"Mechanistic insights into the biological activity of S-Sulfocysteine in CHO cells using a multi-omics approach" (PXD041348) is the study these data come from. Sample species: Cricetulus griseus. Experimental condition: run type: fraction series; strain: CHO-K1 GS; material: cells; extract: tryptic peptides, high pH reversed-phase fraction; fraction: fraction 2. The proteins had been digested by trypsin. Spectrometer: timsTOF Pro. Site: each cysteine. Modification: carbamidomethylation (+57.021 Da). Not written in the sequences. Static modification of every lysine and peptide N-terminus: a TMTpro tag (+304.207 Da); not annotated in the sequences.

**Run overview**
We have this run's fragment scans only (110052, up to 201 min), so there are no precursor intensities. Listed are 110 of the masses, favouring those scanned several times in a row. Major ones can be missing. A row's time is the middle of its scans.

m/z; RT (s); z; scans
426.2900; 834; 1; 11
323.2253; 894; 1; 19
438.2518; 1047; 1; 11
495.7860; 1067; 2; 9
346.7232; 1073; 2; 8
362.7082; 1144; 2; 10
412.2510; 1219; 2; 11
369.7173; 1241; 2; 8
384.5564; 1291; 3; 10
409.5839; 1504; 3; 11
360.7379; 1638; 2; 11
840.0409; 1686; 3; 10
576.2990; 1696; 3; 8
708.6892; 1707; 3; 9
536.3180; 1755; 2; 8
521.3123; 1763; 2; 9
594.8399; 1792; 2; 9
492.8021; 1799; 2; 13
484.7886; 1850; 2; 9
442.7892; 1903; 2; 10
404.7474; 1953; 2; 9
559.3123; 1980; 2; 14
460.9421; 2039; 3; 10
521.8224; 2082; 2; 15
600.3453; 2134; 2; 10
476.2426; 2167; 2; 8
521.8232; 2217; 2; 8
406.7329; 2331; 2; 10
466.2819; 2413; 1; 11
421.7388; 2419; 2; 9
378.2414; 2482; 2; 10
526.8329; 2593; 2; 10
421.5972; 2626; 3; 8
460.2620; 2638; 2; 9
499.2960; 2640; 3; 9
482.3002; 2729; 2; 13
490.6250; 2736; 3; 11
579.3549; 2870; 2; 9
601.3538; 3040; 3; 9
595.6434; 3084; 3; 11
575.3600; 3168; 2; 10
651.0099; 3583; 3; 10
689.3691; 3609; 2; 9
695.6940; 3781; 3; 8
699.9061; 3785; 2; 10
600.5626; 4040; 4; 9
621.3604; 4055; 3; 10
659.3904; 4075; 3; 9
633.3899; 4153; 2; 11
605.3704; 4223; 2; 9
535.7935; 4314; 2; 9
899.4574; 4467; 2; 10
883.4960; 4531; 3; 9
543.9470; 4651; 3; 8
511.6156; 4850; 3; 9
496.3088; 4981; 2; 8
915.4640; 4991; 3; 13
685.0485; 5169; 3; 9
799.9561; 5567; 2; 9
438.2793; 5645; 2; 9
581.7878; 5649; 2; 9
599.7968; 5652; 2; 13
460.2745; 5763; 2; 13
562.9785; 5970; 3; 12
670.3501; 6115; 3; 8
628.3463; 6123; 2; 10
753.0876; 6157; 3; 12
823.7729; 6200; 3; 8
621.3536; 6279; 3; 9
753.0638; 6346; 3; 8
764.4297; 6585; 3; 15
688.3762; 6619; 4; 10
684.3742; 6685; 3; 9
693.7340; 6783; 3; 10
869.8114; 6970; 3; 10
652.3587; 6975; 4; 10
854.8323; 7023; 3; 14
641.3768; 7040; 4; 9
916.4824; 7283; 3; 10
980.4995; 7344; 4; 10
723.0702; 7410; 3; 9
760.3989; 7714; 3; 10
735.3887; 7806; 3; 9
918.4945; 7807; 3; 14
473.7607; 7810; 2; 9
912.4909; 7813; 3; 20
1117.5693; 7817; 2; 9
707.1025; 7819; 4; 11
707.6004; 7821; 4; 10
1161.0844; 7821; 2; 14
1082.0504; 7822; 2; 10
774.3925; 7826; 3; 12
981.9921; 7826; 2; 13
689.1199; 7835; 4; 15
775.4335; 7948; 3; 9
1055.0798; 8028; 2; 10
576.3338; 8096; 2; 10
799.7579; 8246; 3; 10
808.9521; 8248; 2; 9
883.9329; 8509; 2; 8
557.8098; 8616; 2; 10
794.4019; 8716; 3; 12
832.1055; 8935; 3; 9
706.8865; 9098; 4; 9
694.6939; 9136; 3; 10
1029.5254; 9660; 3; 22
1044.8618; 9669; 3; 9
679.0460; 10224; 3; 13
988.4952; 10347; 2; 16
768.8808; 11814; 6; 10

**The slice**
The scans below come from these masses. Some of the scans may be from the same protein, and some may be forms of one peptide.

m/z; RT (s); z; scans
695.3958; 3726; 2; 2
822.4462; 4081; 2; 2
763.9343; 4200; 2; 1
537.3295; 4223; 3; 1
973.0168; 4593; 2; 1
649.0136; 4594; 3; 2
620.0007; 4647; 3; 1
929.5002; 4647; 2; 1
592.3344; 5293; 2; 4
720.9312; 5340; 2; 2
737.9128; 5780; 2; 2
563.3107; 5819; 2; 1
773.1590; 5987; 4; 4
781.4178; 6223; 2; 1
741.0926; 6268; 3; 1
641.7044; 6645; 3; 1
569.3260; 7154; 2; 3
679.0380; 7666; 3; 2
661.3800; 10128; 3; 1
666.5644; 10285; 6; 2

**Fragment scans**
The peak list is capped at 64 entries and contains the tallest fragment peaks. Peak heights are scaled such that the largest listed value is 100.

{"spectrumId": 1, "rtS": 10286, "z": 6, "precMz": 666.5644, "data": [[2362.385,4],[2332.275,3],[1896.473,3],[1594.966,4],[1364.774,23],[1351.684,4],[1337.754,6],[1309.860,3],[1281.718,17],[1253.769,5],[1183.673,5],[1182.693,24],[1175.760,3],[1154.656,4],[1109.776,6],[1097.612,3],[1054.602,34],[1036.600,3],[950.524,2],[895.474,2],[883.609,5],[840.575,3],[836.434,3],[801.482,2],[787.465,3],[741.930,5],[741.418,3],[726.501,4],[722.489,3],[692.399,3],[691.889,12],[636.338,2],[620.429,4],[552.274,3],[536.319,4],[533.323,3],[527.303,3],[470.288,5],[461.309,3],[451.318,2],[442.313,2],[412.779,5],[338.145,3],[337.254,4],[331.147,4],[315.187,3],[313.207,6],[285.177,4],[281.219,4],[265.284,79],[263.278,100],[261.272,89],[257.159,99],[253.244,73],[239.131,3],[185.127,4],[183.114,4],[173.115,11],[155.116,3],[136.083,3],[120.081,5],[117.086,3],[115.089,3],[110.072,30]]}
Hits:
1. SKDDQVTVIGAGVTLHEALAAAELLKK (strong, 90%)
Source protein: Transketolase (Tkt, G3GUU5)
Peak labels: 110.072 [H immonium], 412.779 [b2^2], 442.313 [y2^2], 451.318 [y1], 470.288 [b3^2], 691.889 [b7^2], 741.418 [b8^2], 883.609 [y2], 1036.600 [b4-H2O], 1054.602 [b4], 1109.776 [y4], 1281.718 [b6], 1309.860 [y6], 1364.774 [b7-H2O]

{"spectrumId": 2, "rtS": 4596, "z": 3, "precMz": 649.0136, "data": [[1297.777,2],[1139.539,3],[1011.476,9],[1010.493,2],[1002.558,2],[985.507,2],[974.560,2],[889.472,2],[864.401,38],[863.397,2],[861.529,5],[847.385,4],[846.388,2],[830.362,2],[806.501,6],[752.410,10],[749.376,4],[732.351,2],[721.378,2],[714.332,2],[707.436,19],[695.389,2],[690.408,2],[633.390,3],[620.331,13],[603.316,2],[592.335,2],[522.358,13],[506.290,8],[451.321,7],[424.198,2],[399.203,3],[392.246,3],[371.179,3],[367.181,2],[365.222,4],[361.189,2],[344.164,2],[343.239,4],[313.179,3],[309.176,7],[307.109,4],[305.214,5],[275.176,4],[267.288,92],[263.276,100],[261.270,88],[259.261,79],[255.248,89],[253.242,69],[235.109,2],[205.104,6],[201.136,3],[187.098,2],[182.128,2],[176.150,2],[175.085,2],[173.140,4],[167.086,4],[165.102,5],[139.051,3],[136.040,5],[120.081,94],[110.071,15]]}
Hits:
1. SNNEDFQVGQAK (very strong, 99%)
Source protein: Transketolase (Tkt, G3GUU5)
Peak labels: 120.081 [F immonium], 305.214 [cleaved tag], 392.246 [b1], 451.321 [y1], 506.290 [b2], 522.358 [y2], 592.335 [a3], 603.316 [b3-NH3], 620.331 [b3], 633.390 [y3-NH3], 690.408 [y4-NH3], 707.436 [y4], 721.378 [a4], 732.351 [b4-NH3], 749.376 [b4], 806.501 [y5], 846.388 [b5-H2O], 847.385 [b5-NH3], 864.401 [b5], 1011.476 [b6], 1139.539 [b7]

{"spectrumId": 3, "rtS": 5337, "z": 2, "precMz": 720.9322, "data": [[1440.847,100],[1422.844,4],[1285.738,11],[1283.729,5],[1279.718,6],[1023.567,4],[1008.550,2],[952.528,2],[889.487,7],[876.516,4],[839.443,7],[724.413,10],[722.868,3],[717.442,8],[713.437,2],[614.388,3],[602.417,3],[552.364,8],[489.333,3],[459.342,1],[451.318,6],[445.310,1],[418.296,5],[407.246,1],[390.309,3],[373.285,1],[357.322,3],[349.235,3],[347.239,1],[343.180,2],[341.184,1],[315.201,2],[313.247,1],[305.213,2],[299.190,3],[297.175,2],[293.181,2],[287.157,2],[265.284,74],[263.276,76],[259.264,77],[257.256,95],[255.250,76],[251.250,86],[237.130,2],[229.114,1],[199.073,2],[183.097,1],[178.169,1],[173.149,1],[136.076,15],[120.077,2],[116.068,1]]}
Hits:
1. IALDGDTK (strong, 85%)
Source protein: Transketolase (Tkt, G3GUU5)
Peak labels: 305.213 [cleaved tag], 418.296 [b1], 451.318 [y1], 489.333 [b2], 552.364 [y2], 602.417 [b3], 717.442 [b4], 724.413 [y4], 839.443 [y5], 889.487 [b6], 952.528 [y6], 1023.567 [y7], 1440.847 [precursor]

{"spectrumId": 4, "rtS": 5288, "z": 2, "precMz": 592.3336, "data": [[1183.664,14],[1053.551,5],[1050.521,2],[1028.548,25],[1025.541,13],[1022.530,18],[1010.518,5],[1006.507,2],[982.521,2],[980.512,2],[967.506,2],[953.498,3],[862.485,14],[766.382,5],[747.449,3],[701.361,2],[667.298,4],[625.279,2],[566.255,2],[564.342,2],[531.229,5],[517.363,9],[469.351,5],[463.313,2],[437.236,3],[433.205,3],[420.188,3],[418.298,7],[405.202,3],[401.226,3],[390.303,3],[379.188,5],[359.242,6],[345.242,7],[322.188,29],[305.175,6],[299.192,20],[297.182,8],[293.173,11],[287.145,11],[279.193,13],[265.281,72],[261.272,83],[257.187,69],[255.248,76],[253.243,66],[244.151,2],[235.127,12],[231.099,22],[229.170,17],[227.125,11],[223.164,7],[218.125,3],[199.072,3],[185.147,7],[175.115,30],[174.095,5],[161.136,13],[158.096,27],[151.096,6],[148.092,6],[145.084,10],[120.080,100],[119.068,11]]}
Hits:
1. IVTEDFR (very strong, 99%)
Source protein: Lysosomal Pro-X carboxypeptidase (LOC100752448, A0A8C2LLI9)
Peak labels: 120.080 [F immonium], 322.188 [y2], 390.303 [a1], 418.298 [b1], 420.188 [y3-NH3], 517.363 [b2], 566.255 [y4], 667.298 [y5], 747.449 [b4], 766.382 [y6], 862.485 [b5], 1183.664 [precursor]

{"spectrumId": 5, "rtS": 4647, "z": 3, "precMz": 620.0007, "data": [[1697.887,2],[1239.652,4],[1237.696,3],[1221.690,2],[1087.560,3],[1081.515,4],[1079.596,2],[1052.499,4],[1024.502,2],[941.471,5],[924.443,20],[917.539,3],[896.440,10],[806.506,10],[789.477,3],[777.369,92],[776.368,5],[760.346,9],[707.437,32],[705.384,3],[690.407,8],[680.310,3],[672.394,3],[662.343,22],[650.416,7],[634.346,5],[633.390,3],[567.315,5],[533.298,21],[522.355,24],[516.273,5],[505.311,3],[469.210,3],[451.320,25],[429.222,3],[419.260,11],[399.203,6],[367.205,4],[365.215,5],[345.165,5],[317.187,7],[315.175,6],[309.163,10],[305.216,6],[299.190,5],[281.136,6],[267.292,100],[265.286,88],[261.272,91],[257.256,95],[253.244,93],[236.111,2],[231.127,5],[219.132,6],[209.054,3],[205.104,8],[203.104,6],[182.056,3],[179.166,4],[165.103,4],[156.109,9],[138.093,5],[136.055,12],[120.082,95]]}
Against scan 2, the neutral mass is about 87.04 Da lighter. The peaks in common include scan 2's y1, y2, y4 and y5. Shifted by that mass: scan 2's b2 to 419.260 (b1 here), b3 to 533.298 (b2 here), b4 to 662.343 (b3 here), b5 to 777.369 (b4 here), b6 to 924.443 (b5 here).
Hits:
1. NNEDFQVGQAK (very strong, 99%)
Source protein: Transketolase (Tkt, G3GUU5)
Peak labels: 120.082 [F immonium], 305.216 [cleaved tag], 419.260 [b1], 451.320 [y1], 505.311 [a2], 516.273 [b2-NH3], 522.355 [y2], 533.298 [b2], 633.390 [y3-NH3], 634.346 [a3], 650.416 [y3], 662.343 [b3], 690.407 [y4-NH3], 707.437 [y4], 760.346 [b4-NH3], 777.369 [b4], 789.477 [y5-NH3], 806.506 [y5], 896.440 [a5], 917.539 [y6-NH3], 924.443 [b5], 1024.502 [a6], 1052.499 [b6]

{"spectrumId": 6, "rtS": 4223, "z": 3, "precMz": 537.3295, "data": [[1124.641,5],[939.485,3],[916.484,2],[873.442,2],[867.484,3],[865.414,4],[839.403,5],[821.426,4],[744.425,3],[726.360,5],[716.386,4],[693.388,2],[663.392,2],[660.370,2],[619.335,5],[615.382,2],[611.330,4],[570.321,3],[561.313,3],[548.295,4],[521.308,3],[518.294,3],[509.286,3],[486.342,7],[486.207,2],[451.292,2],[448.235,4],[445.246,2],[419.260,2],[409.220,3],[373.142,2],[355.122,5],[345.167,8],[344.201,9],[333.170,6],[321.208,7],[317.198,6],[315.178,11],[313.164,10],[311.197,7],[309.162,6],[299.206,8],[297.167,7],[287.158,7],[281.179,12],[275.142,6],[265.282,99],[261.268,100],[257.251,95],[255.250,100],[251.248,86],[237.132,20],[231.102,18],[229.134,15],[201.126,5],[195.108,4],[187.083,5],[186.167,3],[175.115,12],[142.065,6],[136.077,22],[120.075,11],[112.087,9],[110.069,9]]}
Hits:
1. EKEEVVLR (weak, 55%)
Source protein: Pericentrin (I79_006826, G3H8X7), if the peptide is right
Peak labels: 112.087 [R-NH3 immonium], 486.342 [y4], 615.382 [y5], 744.425 [y6], 1124.641 [b4]

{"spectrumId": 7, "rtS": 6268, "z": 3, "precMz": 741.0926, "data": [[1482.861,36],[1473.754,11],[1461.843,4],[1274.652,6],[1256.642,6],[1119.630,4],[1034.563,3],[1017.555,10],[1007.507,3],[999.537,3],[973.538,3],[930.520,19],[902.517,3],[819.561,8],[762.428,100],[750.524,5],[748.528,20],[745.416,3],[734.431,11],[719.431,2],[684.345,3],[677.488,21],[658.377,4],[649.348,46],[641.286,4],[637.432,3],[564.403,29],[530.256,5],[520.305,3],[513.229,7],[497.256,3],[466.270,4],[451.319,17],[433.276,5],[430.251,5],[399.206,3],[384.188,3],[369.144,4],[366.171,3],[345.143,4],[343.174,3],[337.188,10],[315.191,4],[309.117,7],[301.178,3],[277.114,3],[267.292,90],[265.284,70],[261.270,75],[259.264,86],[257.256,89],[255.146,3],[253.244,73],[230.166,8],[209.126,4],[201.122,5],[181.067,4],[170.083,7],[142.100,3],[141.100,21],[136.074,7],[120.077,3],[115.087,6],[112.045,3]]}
Hits:
1. SQELPASQEQAALLK (very strong, 99%)
Source protein: Pericentrin (I79_006826, G3H8X7)
Peak labels: 345.143 [int SQE], 384.188 [int PASQ], 451.319 [y1], 513.229 [int PASQE], 520.305 [b2], 564.403 [y2], 641.286 [int PASQEQ], 649.348 [b3], 677.488 [y3], 734.431 [a4], 748.528 [y4], 762.428 [b4], 819.561 [y5], 930.520 [b6], 999.537 [b7-H2O], 1017.555 [b7], 1256.642 [b9-H2O], 1274.652 [b9], 1473.754 [b11]

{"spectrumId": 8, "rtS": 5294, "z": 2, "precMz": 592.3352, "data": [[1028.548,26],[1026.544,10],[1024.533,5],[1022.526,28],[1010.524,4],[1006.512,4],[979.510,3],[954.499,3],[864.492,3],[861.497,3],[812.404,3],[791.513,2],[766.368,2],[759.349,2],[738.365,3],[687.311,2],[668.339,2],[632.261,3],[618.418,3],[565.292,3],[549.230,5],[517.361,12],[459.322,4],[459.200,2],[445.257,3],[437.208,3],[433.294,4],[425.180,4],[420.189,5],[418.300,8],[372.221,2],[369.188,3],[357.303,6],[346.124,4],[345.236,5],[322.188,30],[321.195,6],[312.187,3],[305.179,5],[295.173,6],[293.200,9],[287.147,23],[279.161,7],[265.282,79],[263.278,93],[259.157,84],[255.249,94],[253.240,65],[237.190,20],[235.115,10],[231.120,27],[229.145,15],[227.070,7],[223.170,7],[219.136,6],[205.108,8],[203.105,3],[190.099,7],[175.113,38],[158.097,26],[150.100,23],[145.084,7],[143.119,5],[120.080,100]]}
The same precursor as scan 4 and at about the same time. The peaks in common include scan 4's b1, b2, y2 and y6.
Hits:
1. IVTEDFR (strong, 95%)
Source protein: Lysosomal Pro-X carboxypeptidase (LOC100752448, A0A8C2LLI9)
Peak labels: 120.080 [F immonium], 322.188 [y2], 418.300 [b1], 420.189 [y3-NH3], 437.208 [y3], 517.361 [b2], 549.230 [y4-NH3], 618.418 [b3], 766.368 [y6]

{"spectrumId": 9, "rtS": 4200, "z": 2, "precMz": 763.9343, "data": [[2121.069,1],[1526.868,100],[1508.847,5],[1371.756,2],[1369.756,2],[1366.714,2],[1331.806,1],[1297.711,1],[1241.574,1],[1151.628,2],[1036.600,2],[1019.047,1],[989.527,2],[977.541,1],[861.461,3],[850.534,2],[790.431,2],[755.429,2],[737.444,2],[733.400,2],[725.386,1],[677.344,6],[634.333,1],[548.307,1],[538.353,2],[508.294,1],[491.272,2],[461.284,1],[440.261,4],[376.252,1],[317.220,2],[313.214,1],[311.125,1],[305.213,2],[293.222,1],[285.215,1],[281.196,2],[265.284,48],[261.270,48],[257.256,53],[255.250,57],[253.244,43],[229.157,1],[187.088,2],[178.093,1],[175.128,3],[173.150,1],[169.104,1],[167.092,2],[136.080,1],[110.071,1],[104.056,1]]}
Hits:
1. ADADLAQSK (strong, 90%)
Source protein: Pericentrin (I79_006826, G3H8X7)
Peak labels: 305.213 [cleaved tag], 376.252 [b1], 491.272 [b2], 538.353 [y2], 677.344 [b4], 737.444 [y4], 755.429 [precursor-NH3^2], 790.431 [b5], 850.534 [y5], 861.461 [b6], 989.527 [b7], 1036.600 [y7], 1151.628 [y8], 1526.868 [precursor]

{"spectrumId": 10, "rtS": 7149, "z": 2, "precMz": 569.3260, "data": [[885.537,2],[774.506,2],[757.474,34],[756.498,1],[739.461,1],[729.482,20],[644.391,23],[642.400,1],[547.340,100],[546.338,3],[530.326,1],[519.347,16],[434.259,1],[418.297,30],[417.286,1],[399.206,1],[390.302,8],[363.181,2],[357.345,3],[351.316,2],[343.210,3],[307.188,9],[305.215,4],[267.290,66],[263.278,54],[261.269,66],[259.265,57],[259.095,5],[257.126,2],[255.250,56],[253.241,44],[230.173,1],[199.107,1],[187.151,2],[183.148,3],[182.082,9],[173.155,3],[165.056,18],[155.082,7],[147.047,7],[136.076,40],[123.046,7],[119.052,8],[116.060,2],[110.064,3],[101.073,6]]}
Hits:
1. LEPLQAY (very strong, 98%)
Source protein: GDP-fucose protein O-fucosyltransferase 1 (POFUT1, P83337)
Peak labels: 136.076 [Y immonium], 182.082 [y1], 305.215 [cleaved tag], 390.302 [a1], 418.297 [b1], 519.347 [a2], 547.340 [b2], 644.391 [b3], 729.482 [a4], 739.461 [b4-H2O], 757.474 [b4], 885.537 [b5]

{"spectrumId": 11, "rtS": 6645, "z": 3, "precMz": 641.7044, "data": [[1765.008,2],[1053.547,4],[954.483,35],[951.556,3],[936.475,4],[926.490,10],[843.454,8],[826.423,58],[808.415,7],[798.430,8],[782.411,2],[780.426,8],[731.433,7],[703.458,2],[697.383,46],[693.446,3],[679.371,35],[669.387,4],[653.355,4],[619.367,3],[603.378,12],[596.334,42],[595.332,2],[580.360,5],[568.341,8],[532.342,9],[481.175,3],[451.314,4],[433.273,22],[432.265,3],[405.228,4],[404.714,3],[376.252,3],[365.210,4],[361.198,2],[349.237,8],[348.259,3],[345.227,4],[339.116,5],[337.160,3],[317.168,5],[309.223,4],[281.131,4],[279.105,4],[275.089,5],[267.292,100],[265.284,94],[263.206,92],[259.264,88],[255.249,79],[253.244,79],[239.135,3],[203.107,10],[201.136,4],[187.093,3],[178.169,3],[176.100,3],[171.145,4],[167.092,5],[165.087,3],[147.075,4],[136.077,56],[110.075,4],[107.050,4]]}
Hits:
1. QVAQLQEELEK (strong, 85%)
Source protein: Pericentrin (I79_006826, G3H8X7)
Peak labels: 433.273 [b1], 451.314 [y1], 532.342 [b2], 580.360 [y2], 603.378 [b3], 693.446 [y3], 731.433 [b4]

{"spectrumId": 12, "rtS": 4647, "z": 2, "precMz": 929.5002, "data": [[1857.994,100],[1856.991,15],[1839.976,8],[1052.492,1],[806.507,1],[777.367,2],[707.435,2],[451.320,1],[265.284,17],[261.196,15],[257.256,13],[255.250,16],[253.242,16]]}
Same neutral mass as scan 5, in a different charge state and at about the same time. Shared peaks include scan 5's b4, b6, y1, y4 and y5.
Hits:
1. NNEDFQVGQAK (strong, 90%)
Source protein: Transketolase (Tkt, G3GUU5)
Peak labels: 451.320 [y1], 707.435 [y4], 777.367 [b4], 806.507 [y5], 1052.492 [b6], 1857.994 [precursor]

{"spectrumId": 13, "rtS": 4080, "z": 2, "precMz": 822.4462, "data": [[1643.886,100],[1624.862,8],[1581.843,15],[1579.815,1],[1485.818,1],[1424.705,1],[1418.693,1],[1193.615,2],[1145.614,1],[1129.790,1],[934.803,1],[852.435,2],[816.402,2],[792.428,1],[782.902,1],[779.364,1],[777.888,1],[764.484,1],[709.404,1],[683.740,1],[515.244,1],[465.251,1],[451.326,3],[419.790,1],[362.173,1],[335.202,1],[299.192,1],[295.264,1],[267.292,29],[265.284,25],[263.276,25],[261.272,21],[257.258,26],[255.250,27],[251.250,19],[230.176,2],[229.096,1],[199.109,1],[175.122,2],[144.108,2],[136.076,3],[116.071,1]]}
Hits:
1. CGQETAELK (strong, 90%)
Source protein: Pericentrin (I79_006826, G3H8X7)
Peak labels: 451.326 [y1], 465.251 [b1], 764.484 [y4], 779.364 [b4], 1643.886 [precursor]

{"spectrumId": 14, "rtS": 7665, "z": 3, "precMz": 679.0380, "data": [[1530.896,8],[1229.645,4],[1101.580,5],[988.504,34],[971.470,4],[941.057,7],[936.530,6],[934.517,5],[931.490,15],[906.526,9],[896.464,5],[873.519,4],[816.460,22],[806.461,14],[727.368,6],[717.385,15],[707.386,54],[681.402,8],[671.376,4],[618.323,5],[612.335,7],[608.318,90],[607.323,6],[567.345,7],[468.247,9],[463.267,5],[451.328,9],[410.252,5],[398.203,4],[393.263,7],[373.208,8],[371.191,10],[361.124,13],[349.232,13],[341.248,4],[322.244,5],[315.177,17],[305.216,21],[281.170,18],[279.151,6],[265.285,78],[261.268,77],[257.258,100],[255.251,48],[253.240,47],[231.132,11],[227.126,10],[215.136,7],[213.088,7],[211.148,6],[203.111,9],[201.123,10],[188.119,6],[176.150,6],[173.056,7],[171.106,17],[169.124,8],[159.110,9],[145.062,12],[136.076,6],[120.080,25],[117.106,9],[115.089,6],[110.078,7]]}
Hits:
1. STDVVQLGDVVQSVER (very strong, 99%)
Source protein: NAD-dependent protein deacetylase sirtuin-3, mitochondrial isoform X2 (Sirt3, A0A9J7JE69)
Peak labels: 305.216 [cleaved tag], 371.191 [int GDVV], 608.318 [b3], 618.323 [y5], 707.386 [b4], 717.385 [y6], 806.461 [b5], 816.460 [y7], 906.526 [a6], 931.490 [y8], 934.517 [b6], 971.470 [y9-NH3], 988.504 [y9], 1101.580 [y10], 1229.645 [y11]

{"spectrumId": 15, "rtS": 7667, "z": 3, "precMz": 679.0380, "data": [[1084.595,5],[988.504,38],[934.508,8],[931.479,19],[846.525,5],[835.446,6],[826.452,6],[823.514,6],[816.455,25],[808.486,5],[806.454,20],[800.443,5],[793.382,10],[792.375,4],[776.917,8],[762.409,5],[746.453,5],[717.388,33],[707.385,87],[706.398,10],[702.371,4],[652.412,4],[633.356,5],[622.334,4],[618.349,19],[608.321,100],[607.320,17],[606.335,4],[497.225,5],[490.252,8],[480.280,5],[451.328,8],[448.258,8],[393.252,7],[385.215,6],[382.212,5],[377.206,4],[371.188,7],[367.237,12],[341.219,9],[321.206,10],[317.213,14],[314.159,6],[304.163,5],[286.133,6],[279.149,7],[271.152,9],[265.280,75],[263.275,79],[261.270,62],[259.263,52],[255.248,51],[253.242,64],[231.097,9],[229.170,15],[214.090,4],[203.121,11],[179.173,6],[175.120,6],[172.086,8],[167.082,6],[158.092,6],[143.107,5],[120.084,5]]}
The same precursor as scan 14 and at about the same time. Shared peaks include scan 14's b3, b4, b5, b6, y6, y7, y8 and y9.
Hits:
1. STDVVQLGDVVQSVER (very strong, 99%)
Source protein: NAD-dependent protein deacetylase sirtuin-3, mitochondrial isoform X2 (Sirt3, A0A9J7JE69)
Peak labels: 158.092 [y1-NH3], 175.120 [y1], 304.163 [y2], 341.219 [int VQL], 385.215 [y3-H2O], 608.321 [b3], 707.385 [b4], 717.388 [y6], 806.454 [b5], 816.455 [y7], 931.479 [y8], 934.508 [b6], 988.504 [y9]

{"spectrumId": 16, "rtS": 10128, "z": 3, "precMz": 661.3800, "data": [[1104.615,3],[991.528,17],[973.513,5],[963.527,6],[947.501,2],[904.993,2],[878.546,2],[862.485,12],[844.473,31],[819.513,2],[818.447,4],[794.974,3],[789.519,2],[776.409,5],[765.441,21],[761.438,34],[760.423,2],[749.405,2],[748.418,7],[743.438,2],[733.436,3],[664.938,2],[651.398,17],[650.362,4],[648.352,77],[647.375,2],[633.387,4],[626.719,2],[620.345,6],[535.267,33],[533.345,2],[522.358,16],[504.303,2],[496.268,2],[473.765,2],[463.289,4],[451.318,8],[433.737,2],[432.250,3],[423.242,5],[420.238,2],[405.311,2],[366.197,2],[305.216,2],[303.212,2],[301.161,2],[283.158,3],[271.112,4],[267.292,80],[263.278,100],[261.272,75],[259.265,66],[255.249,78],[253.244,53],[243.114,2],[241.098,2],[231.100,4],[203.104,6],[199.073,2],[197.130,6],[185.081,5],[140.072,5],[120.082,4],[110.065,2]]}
Hits:
1. DDLITELLNEAK (very strong, 99%)
Source protein: V-type proton ATPase subunit E 1 (I79_012984, G3HQ89)
Peak labels: 305.216 [cleaved tag], 420.238 [b1], 451.318 [y1], 522.358 [y2], 535.267 [b2], 633.387 [y3-H2O], 648.352 [b3], 651.398 [y3], 733.436 [a4], 748.418 [y4-NH3], 761.438 [b4], 765.441 [y4], 844.473 [b5-H2O], 862.485 [b5], 963.527 [a6], 973.513 [b6-H2O], 991.528 [b6], 1104.615 [b7]

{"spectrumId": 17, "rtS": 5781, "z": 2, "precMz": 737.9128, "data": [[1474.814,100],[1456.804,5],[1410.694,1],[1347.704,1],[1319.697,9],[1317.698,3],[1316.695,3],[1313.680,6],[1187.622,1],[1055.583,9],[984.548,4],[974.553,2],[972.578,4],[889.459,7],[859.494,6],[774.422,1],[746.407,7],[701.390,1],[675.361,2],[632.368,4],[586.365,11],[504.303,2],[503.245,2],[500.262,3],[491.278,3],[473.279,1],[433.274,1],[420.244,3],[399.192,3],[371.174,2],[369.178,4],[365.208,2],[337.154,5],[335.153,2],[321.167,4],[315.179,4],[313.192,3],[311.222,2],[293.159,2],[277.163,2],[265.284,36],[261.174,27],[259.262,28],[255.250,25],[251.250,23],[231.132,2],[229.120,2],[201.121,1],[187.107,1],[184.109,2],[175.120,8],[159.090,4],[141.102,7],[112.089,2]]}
Hits:
1. DAPSVDIANIR (strong, 90%)
Source protein: Transketolase (Tkt, G3GUU5)
Peak labels: 175.120 [y1], 420.244 [b1], 473.279 [y4], 491.278 [b2], 586.365 [y5], 675.361 [b4], 701.390 [y6], 774.422 [b5], 889.459 [b6], 984.548 [y9], 1055.583 [y10], 1187.622 [b9], 1474.814 [precursor]

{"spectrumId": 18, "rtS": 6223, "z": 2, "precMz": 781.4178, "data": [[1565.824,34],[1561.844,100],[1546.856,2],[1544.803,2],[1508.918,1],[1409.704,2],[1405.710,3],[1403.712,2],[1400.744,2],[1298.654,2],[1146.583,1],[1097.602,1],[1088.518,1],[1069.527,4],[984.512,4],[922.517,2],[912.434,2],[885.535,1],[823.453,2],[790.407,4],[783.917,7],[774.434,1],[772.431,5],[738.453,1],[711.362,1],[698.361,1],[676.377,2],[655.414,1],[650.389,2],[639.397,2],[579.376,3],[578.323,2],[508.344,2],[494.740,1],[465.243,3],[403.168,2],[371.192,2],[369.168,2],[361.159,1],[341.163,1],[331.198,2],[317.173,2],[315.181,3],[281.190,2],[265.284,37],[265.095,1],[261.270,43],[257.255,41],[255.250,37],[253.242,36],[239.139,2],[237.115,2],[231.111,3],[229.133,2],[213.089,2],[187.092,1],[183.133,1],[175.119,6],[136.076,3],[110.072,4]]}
Hits:
1. CLPDLNEIQR (moderate, 65%)
Source protein: GDP-fucose protein O-fucosyltransferase 1 (POFUT1, P83337), if the peptide is right
Peak labels: 175.119 [y1], 465.243 [b1], 578.323 [b2], 772.431 [y6], 790.407 [b4], 984.512 [y8], 1097.602 [y9], 1146.583 [b7]

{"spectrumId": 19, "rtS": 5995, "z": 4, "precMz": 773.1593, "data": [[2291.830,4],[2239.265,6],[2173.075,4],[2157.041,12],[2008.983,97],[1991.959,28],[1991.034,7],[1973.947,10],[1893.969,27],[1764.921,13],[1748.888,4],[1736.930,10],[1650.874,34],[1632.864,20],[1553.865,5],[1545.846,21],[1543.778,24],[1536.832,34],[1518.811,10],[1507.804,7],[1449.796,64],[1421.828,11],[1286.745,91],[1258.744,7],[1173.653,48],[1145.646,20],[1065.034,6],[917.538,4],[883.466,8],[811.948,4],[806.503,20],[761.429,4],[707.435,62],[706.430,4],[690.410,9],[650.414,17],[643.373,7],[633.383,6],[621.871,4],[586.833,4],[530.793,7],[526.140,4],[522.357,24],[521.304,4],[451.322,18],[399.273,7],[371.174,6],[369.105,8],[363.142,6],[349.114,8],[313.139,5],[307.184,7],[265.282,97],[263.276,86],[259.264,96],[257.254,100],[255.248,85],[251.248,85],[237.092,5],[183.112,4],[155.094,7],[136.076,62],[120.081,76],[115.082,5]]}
Relative to scan 2, the neutral mass is about 1144.59 Da heavier. Shared peaks include scan 2's y1, y2, y4 and y5. Shifted by that mass: scan 2's b1 to 1536.832 (b11 here), b2 to 1650.874 (b12 here), b3 to 1764.921 (b13 here), b4 to 1893.969 (b14 here), b5 to 2008.983 (b15 here).
Hits:
1. TSRPENAIIYSNNEDFQVGQAK (very strong, 99%)
Source protein: Transketolase (Tkt, G3GUU5)
Peak labels: 120.081 [F immonium], 136.076 [Y immonium], 451.322 [y1], 522.357 [y2], 530.793 [b7^2], 633.383 [y3-NH3], 650.414 [y3], 690.410 [y4-NH3], 707.435 [y4], 806.503 [y5], 917.538 [y6-NH3], 1173.653 [b8], 1258.744 [a9], 1286.745 [b9], 1449.796 [b10], 1518.811 [b11-H2O], 1536.832 [b11], 1632.864 [b12-H2O], 1650.874 [b12], 1736.930 [a13], 1764.921 [b13], 1893.969 [b14], 1991.959 [b15-NH3], 2008.983 [b15]

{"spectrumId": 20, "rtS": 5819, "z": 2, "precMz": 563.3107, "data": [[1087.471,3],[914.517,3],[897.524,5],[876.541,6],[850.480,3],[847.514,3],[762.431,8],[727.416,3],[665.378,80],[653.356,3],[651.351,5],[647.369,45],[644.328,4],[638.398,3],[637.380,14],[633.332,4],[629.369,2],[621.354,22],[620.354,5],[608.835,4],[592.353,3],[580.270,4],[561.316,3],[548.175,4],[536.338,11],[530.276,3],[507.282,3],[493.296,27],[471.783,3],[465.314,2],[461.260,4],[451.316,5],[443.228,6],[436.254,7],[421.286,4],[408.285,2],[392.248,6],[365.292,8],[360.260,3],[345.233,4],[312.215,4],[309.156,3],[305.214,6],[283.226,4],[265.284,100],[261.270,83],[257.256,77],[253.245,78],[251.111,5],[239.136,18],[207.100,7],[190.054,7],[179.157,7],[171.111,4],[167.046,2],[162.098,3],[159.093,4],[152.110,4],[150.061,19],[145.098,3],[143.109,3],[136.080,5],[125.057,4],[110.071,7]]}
Hits:
1. STATPLTM (very strong, 98%)
Source protein: GDP-fucose protein O-fucosyltransferase 1 (POFUT1, P83337)
Peak labels: 150.061 [y1], 251.111 [y2], 305.214 [cleaved tag], 392.248 [b1], 443.228 [y4-H2O], 493.296 [b2], 536.338 [a3], 633.332 [y6], 647.369 [b4-H2O], 665.378 [b4], 762.431 [b5]

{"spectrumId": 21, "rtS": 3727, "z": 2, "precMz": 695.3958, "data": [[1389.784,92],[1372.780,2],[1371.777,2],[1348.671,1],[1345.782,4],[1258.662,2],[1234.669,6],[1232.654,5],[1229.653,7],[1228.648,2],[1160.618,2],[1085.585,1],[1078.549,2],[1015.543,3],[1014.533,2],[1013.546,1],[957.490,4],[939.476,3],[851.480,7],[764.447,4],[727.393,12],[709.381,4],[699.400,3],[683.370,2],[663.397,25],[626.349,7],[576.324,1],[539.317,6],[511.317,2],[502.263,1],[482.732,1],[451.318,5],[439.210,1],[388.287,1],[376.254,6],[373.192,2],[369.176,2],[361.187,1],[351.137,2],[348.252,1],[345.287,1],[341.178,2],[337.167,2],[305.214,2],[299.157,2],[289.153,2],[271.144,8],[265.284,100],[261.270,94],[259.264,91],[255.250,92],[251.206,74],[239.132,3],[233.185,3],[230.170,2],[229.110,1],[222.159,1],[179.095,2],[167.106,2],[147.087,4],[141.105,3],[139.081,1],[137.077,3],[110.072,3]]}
Hits:
1. AYSTPDK (strong, 90%)
Source protein: Calcium uptake protein 1, mitochondrial (Micu1, A0A8C2QGM6)
Peak labels: 305.214 [cleaved tag], 348.252 [a1], 376.254 [b1], 451.318 [y1], 511.317 [a2], 539.317 [b2], 626.349 [b3], 663.397 [y3], 699.400 [a4], 709.381 [b4-H2O], 727.393 [b4], 764.447 [y4], 851.480 [y5], 939.476 [b6], 1014.533 [y6], 1389.784 [precursor]

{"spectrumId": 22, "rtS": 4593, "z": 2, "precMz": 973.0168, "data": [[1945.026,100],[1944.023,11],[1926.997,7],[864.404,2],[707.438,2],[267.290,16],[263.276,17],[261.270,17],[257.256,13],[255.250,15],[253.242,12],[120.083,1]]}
Hits:
1. SNNEDFQVGQAK (weak, 60%)
Source protein: Transketolase (Tkt, G3GUU5), if the peptide is right
Peak labels: 120.083 [F immonium], 707.438 [y4], 864.404 [b5], 1945.026 [precursor]

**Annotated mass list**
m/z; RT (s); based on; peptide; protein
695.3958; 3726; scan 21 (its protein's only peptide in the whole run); AYSTPDK; Micu1 (rests on one peptide)
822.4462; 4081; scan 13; CGQETAELK; Pericentrin (G3H8X7)
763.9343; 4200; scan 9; ADADLAQSK; Pericentrin (G3H8X7)
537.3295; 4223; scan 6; EKEEVVLR (uncertain); Pericentrin (G3H8X7), if the peptide is right
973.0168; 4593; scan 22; SNNEDFQVGQAK (uncertain); Tkt, if the peptide is right
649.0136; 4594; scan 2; SNNEDFQVGQAK; Tkt
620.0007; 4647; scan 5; NNEDFQVGQAK; Tkt
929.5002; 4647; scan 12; NNEDFQVGQAK; Tkt
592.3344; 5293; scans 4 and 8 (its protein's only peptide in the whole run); IVTEDFR; Lysosomal Pro-X carboxypeptidase (A0A8C2LLI9) (rests on one peptide)
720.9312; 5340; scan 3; IALDGDTK; Tkt
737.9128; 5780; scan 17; DAPSVDIANIR; Tkt
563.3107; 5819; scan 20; STATPLTM; POFUT1
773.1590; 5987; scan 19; TSRPENAIIYSNNEDFQVGQAK; Tkt
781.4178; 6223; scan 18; CLPDLNEIQR (uncertain); POFUT1, if the peptide is right
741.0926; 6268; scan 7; SQELPASQEQAALLK; Pericentrin (G3H8X7)
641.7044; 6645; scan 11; QVAQLQEELEK; Pericentrin (G3H8X7)
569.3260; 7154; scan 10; LEPLQAY; POFUT1
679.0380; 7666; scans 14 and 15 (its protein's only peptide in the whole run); STDVVQLGDVVQSVER; Sirt3 (rests on one peptide)
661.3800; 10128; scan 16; DDLITELLNEAK; V-type proton ATPase subunit E 1 (G3HQ89)
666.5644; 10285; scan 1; SKDDQVTVIGAGVTLHEALAAAELLKK; Tkt

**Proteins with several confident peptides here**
- Scans 1, 2, 3, 5, 12, 17 and 19: 6 peptides of Transketolase (Tkt, G3GUU5). These scans cover residues 292-302, 336-343, 472-493 and 498-524 of its 623 residues. Scan 22 may belong here too.
- Scans 7, 9, 11 and 13: 4 peptides of Pericentrin (I79_006826, G3H8X7). These scans cover residues 65-73, 889-903, 943-951 and 1377-1387 of its 3034 residues. Scan 6 may belong here too.
- Scans 10 and 20: 2 peptides of GDP-fucose protein O-fucosyltransferase 1 (POFUT1, P83337). These scans cover residues 97-103 and 277-284 of its 392 residues. Scan 18 may belong here too.